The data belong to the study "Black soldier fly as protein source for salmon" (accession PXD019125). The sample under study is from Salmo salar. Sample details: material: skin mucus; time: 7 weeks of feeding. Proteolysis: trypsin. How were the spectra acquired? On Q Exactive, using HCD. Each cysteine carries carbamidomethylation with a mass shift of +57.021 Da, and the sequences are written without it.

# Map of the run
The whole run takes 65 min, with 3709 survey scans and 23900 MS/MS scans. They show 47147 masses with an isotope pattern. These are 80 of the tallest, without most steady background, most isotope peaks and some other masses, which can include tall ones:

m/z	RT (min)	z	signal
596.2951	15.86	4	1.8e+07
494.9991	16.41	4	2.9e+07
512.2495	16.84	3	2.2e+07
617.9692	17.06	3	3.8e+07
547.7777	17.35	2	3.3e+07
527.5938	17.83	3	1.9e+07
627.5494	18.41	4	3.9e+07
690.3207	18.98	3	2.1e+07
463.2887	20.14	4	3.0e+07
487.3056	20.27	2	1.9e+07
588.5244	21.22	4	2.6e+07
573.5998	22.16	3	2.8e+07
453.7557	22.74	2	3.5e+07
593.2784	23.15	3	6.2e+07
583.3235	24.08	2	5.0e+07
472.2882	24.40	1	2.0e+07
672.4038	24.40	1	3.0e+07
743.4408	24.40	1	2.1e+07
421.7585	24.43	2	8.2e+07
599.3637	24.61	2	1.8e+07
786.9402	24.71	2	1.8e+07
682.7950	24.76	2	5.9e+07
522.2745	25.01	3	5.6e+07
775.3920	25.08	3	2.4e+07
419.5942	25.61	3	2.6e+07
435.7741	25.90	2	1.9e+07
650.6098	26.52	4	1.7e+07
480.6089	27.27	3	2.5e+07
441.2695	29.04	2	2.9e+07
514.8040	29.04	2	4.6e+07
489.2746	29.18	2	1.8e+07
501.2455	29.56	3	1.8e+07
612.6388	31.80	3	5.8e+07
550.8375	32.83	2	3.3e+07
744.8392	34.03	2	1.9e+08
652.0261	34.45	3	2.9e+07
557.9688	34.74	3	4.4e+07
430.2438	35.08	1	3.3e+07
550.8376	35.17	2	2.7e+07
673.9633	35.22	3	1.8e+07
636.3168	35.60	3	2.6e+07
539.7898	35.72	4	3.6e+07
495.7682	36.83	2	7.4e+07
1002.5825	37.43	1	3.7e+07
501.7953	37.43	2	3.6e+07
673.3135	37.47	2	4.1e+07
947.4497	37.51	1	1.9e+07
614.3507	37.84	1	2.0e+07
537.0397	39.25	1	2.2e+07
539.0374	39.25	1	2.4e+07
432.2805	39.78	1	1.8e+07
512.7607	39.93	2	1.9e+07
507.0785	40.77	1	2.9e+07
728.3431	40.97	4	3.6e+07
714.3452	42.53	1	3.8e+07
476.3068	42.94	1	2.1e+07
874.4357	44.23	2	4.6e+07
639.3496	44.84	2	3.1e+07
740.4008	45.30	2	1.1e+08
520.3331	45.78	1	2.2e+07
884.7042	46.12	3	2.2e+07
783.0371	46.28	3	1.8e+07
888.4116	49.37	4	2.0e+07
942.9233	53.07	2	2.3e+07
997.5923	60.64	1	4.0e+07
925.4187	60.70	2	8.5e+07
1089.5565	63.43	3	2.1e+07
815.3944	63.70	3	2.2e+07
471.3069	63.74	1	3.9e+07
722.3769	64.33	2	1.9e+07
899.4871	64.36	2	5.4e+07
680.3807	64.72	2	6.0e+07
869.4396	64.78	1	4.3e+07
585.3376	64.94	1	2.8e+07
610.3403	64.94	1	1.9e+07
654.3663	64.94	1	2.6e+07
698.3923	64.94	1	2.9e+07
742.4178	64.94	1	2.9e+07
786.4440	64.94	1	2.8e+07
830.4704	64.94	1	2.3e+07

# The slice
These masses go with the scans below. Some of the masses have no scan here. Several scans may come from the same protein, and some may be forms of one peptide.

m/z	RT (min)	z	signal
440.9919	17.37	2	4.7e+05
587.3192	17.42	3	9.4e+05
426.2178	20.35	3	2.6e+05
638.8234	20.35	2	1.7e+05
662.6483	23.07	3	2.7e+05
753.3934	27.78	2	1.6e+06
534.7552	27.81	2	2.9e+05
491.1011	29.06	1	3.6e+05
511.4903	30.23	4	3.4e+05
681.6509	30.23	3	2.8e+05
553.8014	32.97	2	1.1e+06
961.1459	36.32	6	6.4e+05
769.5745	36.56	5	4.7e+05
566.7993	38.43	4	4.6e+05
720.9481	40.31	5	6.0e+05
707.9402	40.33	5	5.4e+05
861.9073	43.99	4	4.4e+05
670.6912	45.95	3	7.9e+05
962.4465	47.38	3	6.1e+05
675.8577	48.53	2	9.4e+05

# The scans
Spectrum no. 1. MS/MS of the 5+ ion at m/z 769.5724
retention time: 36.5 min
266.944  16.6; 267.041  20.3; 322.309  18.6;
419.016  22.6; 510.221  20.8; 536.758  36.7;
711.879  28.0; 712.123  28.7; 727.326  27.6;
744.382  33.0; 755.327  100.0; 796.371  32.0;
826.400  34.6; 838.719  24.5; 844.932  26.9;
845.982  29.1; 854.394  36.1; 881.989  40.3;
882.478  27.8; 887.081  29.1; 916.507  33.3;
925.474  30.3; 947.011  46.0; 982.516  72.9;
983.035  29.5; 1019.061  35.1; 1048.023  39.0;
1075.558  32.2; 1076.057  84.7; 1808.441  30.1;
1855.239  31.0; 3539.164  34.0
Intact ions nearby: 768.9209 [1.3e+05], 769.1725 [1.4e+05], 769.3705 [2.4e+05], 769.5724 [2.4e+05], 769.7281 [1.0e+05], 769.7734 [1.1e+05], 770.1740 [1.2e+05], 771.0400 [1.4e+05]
Peptide call: SRCFGFVTYSSAEEADAAMAARPHVVDGTNVELKR via the M+2 peak [0.60]
Protein: Heterogeneous nuclear ribonucleoprotein A0 (LOC106604941, A0A1S3RTG2), if the peptide is right
Annotated peaks: {"b6": 755.33, "a7": 826.40, "y15^2": 845.98, "b7": 854.39, "y8": 916.51, "y17^2": 947.01, "y18^2": 982.52, "y20^2": 1075.56, "y20^2 13C": 1076.06}

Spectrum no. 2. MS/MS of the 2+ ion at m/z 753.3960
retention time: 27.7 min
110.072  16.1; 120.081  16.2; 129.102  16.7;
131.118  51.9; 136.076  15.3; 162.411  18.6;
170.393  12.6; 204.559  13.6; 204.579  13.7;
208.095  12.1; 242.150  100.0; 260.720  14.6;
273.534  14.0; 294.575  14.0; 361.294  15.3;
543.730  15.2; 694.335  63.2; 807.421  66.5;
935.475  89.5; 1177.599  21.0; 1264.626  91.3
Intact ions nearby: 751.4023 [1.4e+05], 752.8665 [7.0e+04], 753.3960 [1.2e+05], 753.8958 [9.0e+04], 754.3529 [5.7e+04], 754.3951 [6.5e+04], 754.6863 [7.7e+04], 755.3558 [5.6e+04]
Peptide call: LQSEIQITSTETR [0.90]
Protein: Periplakin isoform X1 (LOC106596322, A0ABM3EL59)
Annotated peaks: {"b2": 242.15, "y6": 694.34, "y7": 807.42, "y8": 935.48, "y10": 1177.60, "y11": 1264.63}

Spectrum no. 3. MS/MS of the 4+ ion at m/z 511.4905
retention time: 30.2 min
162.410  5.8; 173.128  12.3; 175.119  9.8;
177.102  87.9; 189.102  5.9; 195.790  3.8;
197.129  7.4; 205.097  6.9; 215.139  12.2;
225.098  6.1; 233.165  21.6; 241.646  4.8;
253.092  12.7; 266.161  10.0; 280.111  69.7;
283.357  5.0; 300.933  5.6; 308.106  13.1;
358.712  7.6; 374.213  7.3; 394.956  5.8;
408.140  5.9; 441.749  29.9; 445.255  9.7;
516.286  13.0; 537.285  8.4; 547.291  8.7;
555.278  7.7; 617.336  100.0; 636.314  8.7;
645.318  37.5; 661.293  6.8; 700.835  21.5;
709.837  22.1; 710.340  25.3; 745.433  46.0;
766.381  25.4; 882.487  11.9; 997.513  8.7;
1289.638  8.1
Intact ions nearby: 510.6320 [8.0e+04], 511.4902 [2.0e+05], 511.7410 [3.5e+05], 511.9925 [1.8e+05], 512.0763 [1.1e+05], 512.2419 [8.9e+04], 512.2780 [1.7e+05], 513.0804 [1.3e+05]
Peptide call: GFCFLEYEDHKTAAQAR [0.99]
Protein: Heterogeneous nuclear ribonucleoprotein Q isoform X1 (LOC106571276, A0A1S3M9G1)
Annotated peaks: {"y1": 175.12, "a2": 177.10, "b2": 205.10, "int(DH-CO)": 225.10, "int(DH)": 253.09, "int(HK)": 266.16, "int(FC-CO)": 280.11, "int(FC)": 308.11, "y3": 374.21, "int(YED)": 408.14, "y8^2": 441.75, "y4": 445.26, "y5": 516.29, "y10-NH3^2": 555.28, "y6": 617.34, "y11-H2O^2": 636.31, "y11^2": 645.32, "y12-H2O^2": 700.84, "y12^2": 709.84, "y12^2 13C": 710.34, "y7": 745.43, "y13^2": 766.38, "y8": 882.49, "y9": 997.51, "y11": 1289.64}

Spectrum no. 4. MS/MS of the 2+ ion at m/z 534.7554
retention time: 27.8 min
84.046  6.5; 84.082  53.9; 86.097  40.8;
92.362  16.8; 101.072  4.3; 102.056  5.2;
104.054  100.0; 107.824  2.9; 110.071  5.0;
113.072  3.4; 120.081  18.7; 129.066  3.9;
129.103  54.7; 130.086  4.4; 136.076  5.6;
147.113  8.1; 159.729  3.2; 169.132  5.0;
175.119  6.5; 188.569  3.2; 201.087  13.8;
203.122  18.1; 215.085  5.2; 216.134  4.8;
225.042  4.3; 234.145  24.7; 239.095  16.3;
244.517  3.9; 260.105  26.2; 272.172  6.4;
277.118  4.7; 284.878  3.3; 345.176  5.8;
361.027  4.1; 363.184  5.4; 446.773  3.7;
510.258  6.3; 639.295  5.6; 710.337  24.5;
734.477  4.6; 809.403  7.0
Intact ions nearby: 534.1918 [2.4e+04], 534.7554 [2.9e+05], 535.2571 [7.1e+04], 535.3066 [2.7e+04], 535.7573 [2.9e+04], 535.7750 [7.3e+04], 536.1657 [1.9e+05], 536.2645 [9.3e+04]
Peptide call: AGMVAEFESK [0.99]
Protein: ATP synthase subunit d, mitochondrial (ATP5H, C0H715)
Annotated peaks: {"imm E-H2O": 84.05, "imm K-NH3": 84.08, "a2": 101.07, "imm E": 102.06, "imm M": 104.05, "imm F": 120.08, "b2": 129.07, "y1-H2O": 129.10, "y1-NH3": 130.09, "y1": 147.11, "int(AE)": 201.09, "y2-H2O": 216.13, "y2": 234.15, "b3": 260.11, "int(EF)": 277.12, "y3-H2O": 345.18, "y3": 363.18, "y4": 510.26, "y5": 639.30, "y6": 710.34, "y7": 809.40}

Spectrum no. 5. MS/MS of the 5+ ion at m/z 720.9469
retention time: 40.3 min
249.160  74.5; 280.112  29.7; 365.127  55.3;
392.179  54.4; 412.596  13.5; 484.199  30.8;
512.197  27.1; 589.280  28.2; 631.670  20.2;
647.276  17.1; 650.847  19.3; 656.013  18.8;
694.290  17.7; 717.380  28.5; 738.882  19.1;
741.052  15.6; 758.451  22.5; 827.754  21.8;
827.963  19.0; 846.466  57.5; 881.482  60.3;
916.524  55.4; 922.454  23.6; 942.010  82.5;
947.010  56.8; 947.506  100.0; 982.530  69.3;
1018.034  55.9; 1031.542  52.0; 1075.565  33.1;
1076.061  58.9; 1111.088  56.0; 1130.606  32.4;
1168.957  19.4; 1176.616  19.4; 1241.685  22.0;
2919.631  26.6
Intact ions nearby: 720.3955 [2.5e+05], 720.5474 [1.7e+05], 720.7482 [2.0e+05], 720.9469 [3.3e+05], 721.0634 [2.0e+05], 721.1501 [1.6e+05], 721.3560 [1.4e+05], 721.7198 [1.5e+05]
Peptide call: CFGFVTYSSAEEADAAMAARPHVVDGTNVELKR via the M+2 peak [0.90]
Protein: Heterogeneous nuclear ribonucleoprotein A0 (LOC106604941, A0A1S3RTG2)
Annotated peaks: {"a2": 280.11, "b3": 365.13, "a4": 484.20, "b4": 512.20, "y17^3": 631.67, "b6-H2O": 694.29, "y20^3": 717.38, "y21^3": 741.05, "y6": 758.45, "y16^2": 881.48, "y8": 916.52, "y17^2": 947.01, "y17^2 13C": 947.51, "y18^2": 982.53, "y19^2": 1018.03, "y9": 1031.54, "y20^2": 1075.57, "y20^2 13C": 1076.06, "y21^2": 1111.09, "y10": 1130.61}

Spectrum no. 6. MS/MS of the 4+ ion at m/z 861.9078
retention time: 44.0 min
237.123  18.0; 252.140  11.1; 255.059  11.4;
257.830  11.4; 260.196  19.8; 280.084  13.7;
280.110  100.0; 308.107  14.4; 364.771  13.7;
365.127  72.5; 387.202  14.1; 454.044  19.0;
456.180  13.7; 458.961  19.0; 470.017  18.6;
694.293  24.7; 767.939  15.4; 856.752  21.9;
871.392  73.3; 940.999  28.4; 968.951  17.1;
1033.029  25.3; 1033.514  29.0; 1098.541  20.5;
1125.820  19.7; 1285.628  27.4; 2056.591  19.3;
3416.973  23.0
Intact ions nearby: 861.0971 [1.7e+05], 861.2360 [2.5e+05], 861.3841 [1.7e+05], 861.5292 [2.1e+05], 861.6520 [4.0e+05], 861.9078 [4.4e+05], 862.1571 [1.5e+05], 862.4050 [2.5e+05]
Peptide call: CFGFVTYSSAEEADAAMAARPHVVDGTNVELK via the M+2 peak [0.55]
Protein: Heterogeneous nuclear ribonucleoprotein A0 (LOC106604941, A0A1S3RTG2), if the peptide is right
Annotated peaks: {"y2": 260.20, "a2": 280.11, "b2": 308.11, "b3": 365.13, "y25^3": 856.75, "y20^2": 1033.03}

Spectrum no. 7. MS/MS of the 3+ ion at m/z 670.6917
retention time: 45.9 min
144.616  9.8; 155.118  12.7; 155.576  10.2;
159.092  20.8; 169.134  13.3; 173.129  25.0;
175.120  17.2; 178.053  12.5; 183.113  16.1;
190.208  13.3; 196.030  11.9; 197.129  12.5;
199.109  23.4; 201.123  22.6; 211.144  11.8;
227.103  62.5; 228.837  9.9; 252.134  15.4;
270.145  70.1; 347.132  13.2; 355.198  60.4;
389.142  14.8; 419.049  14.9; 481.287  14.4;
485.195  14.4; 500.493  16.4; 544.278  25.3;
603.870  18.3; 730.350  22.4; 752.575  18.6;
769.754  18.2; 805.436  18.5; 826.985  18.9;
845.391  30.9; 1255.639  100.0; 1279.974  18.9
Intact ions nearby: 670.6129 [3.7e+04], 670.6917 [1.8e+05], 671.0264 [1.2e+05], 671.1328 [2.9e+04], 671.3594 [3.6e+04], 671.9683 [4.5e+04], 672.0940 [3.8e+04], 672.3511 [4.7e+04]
Peptide call: LSSLPEKPVTIDWSFYK [0.90]
Protein: ATP synthase subunit d, mitochondrial (ATP5H, C0H715)
Annotated peaks: {"imm W": 159.09, "int(PV-CO)": 169.13, "a2": 173.13, "b2-H2O": 183.11, "int(PV)": 197.13, "int(PE-CO)": 199.11, "b2": 201.12, "int(LP)": 211.14, "int(PE)": 227.10, "b3-H2O": 270.15, "int(PEK)": 355.20, "y4": 544.28, "y5": 730.35, "y6": 845.39, "y10": 1255.64}

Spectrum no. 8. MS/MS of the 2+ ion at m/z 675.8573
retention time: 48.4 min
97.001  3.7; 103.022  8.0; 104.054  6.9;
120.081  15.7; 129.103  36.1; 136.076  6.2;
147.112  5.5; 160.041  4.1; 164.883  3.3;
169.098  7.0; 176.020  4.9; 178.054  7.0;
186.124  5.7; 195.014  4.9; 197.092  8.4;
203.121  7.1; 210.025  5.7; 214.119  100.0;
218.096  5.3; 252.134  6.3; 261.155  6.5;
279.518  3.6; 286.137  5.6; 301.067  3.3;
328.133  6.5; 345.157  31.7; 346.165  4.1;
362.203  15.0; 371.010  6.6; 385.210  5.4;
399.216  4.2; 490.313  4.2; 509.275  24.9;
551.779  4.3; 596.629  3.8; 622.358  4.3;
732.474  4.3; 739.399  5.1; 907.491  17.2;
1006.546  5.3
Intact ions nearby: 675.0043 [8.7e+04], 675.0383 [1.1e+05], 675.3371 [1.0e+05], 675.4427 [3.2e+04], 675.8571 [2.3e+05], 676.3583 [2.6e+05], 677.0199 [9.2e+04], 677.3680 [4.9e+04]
Peptide call: VNMVGIDIFTNK [0.99]
Protein: Eukaryotic translation initiation factor 5A (LOC106590523, A0A1S3QCE2)
Annotated peaks: {"imm M": 104.05, "imm F": 120.08, "y1-H2O": 129.10, "y1": 147.11, "a2": 186.12, "b2-NH3": 197.09, "b2": 214.12, "y2": 261.16, "int(GID)": 286.14, "b3-NH3": 328.13, "b3": 345.16, "y3": 362.20, "int(VGID)": 385.21, "y4": 509.28, "y5": 622.36, "y8": 907.49, "y9": 1006.55}

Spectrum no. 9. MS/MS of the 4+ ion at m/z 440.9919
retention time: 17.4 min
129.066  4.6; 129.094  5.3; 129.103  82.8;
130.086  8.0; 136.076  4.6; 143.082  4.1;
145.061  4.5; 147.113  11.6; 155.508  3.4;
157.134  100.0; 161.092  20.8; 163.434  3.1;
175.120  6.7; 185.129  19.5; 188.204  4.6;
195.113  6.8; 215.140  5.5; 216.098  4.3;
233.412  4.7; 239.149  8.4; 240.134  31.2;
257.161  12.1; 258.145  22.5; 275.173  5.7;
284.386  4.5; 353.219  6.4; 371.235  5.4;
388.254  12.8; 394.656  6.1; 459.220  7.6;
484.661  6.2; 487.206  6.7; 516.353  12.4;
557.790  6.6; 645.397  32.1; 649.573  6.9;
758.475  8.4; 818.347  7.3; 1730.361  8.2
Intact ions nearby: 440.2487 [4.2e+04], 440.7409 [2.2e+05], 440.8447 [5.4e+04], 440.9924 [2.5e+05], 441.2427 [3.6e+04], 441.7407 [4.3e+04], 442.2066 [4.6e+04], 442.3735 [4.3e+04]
Peptide call: AITSQKDEEIEKLQK via the M+1 peak [0.99]
Protein: Periplakin isoform X1 (LOC106596322, A0ABM3EL59)
Annotated peaks: {"y1-H2O": 129.10, "y1-NH3": 130.09, "y1": 147.11, "a2": 157.13, "b2": 185.13, "int(IT)": 215.14, "int(SQ)": 216.10, "y2-H2O": 257.16, "y2-NH3": 258.15, "y2": 275.17, "y3-NH3": 371.24, "y3": 388.25, "int(SQKD)": 459.22, "int(DEEI)": 487.21, "y4": 516.35, "y9-NH3^2": 557.79, "y5": 645.40, "y6": 758.48}

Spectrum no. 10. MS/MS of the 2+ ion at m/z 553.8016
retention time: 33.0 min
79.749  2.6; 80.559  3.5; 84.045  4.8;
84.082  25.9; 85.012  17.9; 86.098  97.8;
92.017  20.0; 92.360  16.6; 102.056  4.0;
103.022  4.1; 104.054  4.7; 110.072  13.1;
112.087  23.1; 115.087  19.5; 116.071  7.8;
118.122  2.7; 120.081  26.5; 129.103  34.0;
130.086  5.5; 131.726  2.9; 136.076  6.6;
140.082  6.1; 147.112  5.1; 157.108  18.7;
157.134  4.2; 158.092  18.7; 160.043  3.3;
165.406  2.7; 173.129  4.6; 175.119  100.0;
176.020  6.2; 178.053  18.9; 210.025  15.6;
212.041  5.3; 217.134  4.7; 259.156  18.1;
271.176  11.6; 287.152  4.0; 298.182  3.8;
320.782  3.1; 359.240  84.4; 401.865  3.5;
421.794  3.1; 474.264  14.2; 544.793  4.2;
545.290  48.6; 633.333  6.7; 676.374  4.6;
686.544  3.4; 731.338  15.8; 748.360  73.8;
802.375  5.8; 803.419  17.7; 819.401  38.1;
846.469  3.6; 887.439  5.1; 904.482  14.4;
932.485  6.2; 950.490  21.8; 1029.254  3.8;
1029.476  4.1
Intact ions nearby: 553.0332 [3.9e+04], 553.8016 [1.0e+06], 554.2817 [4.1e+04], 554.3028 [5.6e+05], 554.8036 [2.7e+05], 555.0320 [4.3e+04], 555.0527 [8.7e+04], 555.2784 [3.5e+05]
Peptide call: RFSIEDALR [0.99]
Protein: Periplakin isoform X1 (LOC106596322, A0ABM3EL59)
Annotated peaks: {"imm E-H2O": 84.05, "imm L/I": 86.10, "imm E": 102.06, "imm R-NH3": 112.09, "imm F": 120.08, "y1-H2O": 157.11, "y1-NH3": 158.09, "y1": 175.12, "y2-NH3": 271.18, "b2-NH3": 287.15, "y3": 359.24, "y4": 474.26, "precursor-H2O^2": 544.79, "precursor-NH3^2": 545.29, "b5": 633.33, "b6-NH3": 731.34, "b6": 748.36, "b7-NH3": 802.38, "y7": 803.42, "b7": 819.40, "a8": 904.48, "b8": 932.49, "y8": 950.49}

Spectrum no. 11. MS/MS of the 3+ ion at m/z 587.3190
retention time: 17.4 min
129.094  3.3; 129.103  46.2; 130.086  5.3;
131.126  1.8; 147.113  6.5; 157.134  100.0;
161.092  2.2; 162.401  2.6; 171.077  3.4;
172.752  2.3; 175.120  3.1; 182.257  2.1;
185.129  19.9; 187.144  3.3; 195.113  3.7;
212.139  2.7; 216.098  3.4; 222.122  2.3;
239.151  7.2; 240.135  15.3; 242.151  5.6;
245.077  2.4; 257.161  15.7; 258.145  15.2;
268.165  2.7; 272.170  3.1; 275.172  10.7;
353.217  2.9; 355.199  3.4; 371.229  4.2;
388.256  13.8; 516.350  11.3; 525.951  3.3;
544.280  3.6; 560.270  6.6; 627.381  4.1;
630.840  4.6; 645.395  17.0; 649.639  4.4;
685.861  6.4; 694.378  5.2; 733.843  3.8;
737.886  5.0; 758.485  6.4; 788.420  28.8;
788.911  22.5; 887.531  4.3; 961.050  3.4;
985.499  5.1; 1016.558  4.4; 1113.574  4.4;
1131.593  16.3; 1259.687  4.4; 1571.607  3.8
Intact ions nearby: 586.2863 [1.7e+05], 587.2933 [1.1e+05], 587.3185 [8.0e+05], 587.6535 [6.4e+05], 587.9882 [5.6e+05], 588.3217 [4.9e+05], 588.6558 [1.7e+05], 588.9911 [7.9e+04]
Peptide call: AITSQKDEEIEKLQK [0.99]
Protein: Periplakin isoform X1 (LOC106596322, A0ABM3EL59)
Annotated peaks: {"y1-H2O": 129.10, "y1-NH3": 130.09, "y1": 147.11, "a2": 157.13, "b2": 185.13, "int(SQ)": 216.10, "int(LQ)": 242.15, "int(DE)": 245.08, "y2-H2O": 257.16, "y2-NH3": 258.15, "b3-H2O": 268.17, "y2": 275.17, "b4-H2O": 355.20, "y3-NH3": 371.23, "y3": 388.26, "y4": 516.35, "y13^3": 525.95, "y5-H2O": 627.38, "y5": 645.40, "y11-NH3^2": 685.86, "y11^2": 694.38, "y12^2": 737.89, "y6": 758.49, "y13^2": 788.42, "y7": 887.53, "y8": 1016.56, "y9-H2O": 1113.57, "y9": 1131.59, "y10": 1259.69}

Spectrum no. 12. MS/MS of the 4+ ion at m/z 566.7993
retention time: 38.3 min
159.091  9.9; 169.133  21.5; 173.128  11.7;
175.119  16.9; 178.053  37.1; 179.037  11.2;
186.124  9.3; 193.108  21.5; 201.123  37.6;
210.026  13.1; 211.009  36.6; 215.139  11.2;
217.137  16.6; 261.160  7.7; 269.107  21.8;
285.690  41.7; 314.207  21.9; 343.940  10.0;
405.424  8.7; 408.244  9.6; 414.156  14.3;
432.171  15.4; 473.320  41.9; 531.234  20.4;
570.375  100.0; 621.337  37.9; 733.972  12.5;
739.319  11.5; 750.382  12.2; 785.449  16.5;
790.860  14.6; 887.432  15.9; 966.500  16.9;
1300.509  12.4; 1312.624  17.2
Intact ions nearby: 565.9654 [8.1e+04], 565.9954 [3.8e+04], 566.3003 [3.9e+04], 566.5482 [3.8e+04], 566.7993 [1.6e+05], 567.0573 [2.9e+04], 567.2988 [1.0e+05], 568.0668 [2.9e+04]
Peptide call: HMYVYPEFRDIEIPGKLR via the M+1 peak [0.90]
Protein: Endoplasmic reticulum resident protein 44 (erp44, A0A1S3QWX1)
Annotated peaks: {"y1": 175.12, "int(GK)": 186.12, "b2": 269.11, "y5^2": 285.69, "b3-H2O": 414.16, "b3": 432.17, "y4": 473.32, "b4": 531.23, "y5": 570.38, "y13^2": 785.45, "b12^2": 790.86, "b14-NH3^2": 887.43}

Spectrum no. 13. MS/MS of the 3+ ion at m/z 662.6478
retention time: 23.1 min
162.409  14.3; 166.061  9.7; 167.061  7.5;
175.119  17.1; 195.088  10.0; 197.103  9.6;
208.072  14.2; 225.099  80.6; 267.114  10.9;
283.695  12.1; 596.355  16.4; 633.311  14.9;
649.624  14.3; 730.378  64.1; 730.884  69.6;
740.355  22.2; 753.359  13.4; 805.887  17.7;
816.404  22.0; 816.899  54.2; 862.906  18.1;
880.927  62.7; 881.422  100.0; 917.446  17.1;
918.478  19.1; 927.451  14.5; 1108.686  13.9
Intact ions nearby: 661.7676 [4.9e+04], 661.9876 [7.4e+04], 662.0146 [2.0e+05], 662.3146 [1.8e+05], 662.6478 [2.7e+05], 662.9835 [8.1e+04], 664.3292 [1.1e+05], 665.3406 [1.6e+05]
Peptide call: SHEGDYRVEQGMPLNPR via the M+1 peak [0.90]
Protein: ADP-ribose pyrophosphatase, mitochondrial (nudt9, A0A1S3R6L1)
Annotated peaks: {"y1": 175.12, "a2": 197.10, "b2": 225.10, "y5": 596.36, "y12^2": 730.38, "y12^2 13C": 730.88, "y14^2": 816.40, "y14^2 13C": 816.90, "y15^2": 880.93, "y15^2 13C": 881.42}

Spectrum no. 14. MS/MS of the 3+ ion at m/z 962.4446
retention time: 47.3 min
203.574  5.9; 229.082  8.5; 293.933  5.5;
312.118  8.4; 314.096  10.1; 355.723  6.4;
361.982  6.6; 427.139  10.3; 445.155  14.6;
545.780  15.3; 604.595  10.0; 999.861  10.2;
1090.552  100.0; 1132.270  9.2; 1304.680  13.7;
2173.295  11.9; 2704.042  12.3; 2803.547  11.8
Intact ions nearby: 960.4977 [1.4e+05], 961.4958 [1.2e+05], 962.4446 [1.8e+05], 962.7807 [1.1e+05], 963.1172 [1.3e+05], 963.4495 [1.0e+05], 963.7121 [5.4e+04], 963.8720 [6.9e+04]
Peptide call: [Acetyl]-ADTDLDFTTGESGASATIPMQCSALRK [0.60]
Protein: Eukaryotic translation initiation factor 5A (LOC106590523, A0A1S3QCE2), if the peptide is right
Annotated peaks: {"b2": 229.08, "b3-H2O": 312.12, "b4": 445.16, "y9^2": 545.78, "y9": 1090.55, "y11": 1304.68}

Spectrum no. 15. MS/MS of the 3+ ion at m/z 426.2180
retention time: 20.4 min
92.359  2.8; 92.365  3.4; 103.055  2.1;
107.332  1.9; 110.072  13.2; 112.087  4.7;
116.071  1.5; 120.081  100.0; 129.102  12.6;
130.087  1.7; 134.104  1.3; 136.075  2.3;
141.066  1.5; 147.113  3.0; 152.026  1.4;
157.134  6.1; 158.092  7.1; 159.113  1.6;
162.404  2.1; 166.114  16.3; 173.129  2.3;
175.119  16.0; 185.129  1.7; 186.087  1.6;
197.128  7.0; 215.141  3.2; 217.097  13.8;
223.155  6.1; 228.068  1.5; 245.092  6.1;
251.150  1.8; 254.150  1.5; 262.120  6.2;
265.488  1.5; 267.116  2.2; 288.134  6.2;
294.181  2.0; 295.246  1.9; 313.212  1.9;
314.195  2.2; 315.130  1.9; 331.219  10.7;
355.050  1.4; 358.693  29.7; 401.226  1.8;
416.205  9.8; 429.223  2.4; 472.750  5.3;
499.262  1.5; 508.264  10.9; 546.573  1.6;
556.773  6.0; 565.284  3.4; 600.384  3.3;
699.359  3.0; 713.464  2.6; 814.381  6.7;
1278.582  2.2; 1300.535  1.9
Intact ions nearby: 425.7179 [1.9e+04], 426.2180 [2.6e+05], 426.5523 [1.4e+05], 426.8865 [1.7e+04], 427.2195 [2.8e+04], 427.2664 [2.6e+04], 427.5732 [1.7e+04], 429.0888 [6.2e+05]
Peptide call: FNALDGNVDRR [0.99]
Protein: ADP-ribose pyrophosphatase, mitochondrial (nudt9, A0A1S3R6L1)
Annotated peaks: {"imm R-NH3": 112.09, "imm F": 120.08, "int(AL-CO)": 157.13, "y1-NH3": 158.09, "y2^2": 166.11, "y1": 175.12, "int(AL)": 185.13, "int(NA)": 186.09, "b2-NH3": 245.09, "b2": 262.12, "y2-H2O": 313.21, "y2-NH3": 314.20, "y2": 331.22, "y6^2": 358.69, "y7^2": 416.21, "y3-NH3": 429.22, "y8^2": 472.75, "y9-H2O^2": 499.26, "y9^2": 508.26, "y10-NH3^2": 556.77, "y10^2": 565.28, "y6-NH3": 699.36, "b8-NH3": 814.38}

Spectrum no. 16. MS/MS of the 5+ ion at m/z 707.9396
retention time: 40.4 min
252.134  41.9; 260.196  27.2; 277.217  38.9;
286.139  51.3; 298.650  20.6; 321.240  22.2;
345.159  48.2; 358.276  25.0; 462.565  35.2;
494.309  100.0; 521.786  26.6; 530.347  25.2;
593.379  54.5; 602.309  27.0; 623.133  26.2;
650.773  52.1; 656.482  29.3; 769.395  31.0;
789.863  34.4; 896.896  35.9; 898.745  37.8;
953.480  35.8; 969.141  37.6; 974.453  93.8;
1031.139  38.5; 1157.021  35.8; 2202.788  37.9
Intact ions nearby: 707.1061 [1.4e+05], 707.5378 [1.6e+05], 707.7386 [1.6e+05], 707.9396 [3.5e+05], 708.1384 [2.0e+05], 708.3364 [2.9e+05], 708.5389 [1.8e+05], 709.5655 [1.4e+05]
Peptide call: VNMVGIDIFTNKKYEDMCPSTHNMDVPHIK via the M+2 peak [0.55]
Protein: Eukaryotic translation initiation factor 5A (LOC106590523, A0A1S3QCE2), if the peptide is right
Annotated peaks: {"y2": 260.20, "int(GID)": 286.14, "b3": 345.16, "y4": 494.31, "y5": 593.38, "y8": 953.48, "y19-NH3^2": 1157.02}

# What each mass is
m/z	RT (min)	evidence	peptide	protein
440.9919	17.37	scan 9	AITSQKDEEIEKLQK via the M+1 peak	Periplakin isoform X1 (A0ABM3EL59)
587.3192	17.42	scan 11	AITSQKDEEIEKLQK	Periplakin isoform X1 (A0ABM3EL59)
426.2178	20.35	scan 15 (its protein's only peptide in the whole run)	FNALDGNVDRR	nudt9 (rests on one peptide)
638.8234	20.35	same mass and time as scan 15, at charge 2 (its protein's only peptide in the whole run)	FNALDGNVDRR	nudt9 (rests on one peptide)
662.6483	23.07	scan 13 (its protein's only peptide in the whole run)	SHEGDYRVEQGMPLNPR via the M+1 peak	nudt9 (rests on one peptide)
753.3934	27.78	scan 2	LQSEIQITSTETR	Periplakin isoform X1 (A0ABM3EL59)
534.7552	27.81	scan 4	AGMVAEFESK	ATP5H
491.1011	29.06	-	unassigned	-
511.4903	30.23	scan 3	GFCFLEYEDHKTAAQAR	Heterogeneous nuclear ribonucleoprotein Q isoform X1 (A0A1S3M9G1)
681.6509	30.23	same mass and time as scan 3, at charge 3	GFCFLEYEDHKTAAQAR	Heterogeneous nuclear ribonucleoprotein Q isoform X1 (A0A1S3M9G1)
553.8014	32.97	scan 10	RFSIEDALR	Periplakin isoform X1 (A0ABM3EL59)
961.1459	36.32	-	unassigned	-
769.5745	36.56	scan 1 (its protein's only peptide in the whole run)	SRCFGFVTYSSAEEADAAMAARPHVVDGTNVELKR via the M+2 peak (uncertain)	Heterogeneous nuclear ribonucleoprotein A0 (A0A1S3RTG2), if the peptide is right (rests on one peptide)
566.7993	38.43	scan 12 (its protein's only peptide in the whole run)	HMYVYPEFRDIEIPGKLR via the M+1 peak	erp44 (rests on one peptide)
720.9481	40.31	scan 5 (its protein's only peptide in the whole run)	CFGFVTYSSAEEADAAMAARPHVVDGTNVELKR via the M+2 peak	Heterogeneous nuclear ribonucleoprotein A0 (A0A1S3RTG2) (rests on one peptide)
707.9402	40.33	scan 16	VNMVGIDIFTNKKYEDMCPSTHNMDVPHIK via the M+2 peak (uncertain)	Eukaryotic translation initiation factor 5A (A0A1S3QCE2), if the peptide is right
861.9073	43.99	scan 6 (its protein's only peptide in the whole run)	CFGFVTYSSAEEADAAMAARPHVVDGTNVELK via the M+2 peak (uncertain)	Heterogeneous nuclear ribonucleoprotein A0 (A0A1S3RTG2), if the peptide is right (rests on one peptide)
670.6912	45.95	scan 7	LSSLPEKPVTIDWSFYK	ATP5H
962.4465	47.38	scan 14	[Acetyl]-ADTDLDFTTGESGASATIPMQCSALRK (uncertain)	Eukaryotic translation initiation factor 5A (A0A1S3QCE2), if the peptide is right
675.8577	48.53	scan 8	VNMVGIDIFTNK	Eukaryotic translation initiation factor 5A (A0A1S3QCE2)

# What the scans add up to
- Scans 2, 9, 10 and 11: 3 peptides of Periplakin isoform X1 (LOC106596322, A0ABM3EL59). These scans cover residues 1581-1593, 1623-1637 and 1717-1725 of its 1756 residues.
- Scans 4 and 7: 2 peptides of ATP synthase subunit d, mitochondrial (ATP5H, C0H715). These scans cover residues 42-58 and 64-73 of its 161 residues.
- Scans 13 and 15: 2 peptides of ADP-ribose pyrophosphatase, mitochondrial (nudt9, A0A1S3R6L1). These scans cover residues 132-159 of its 347 residues.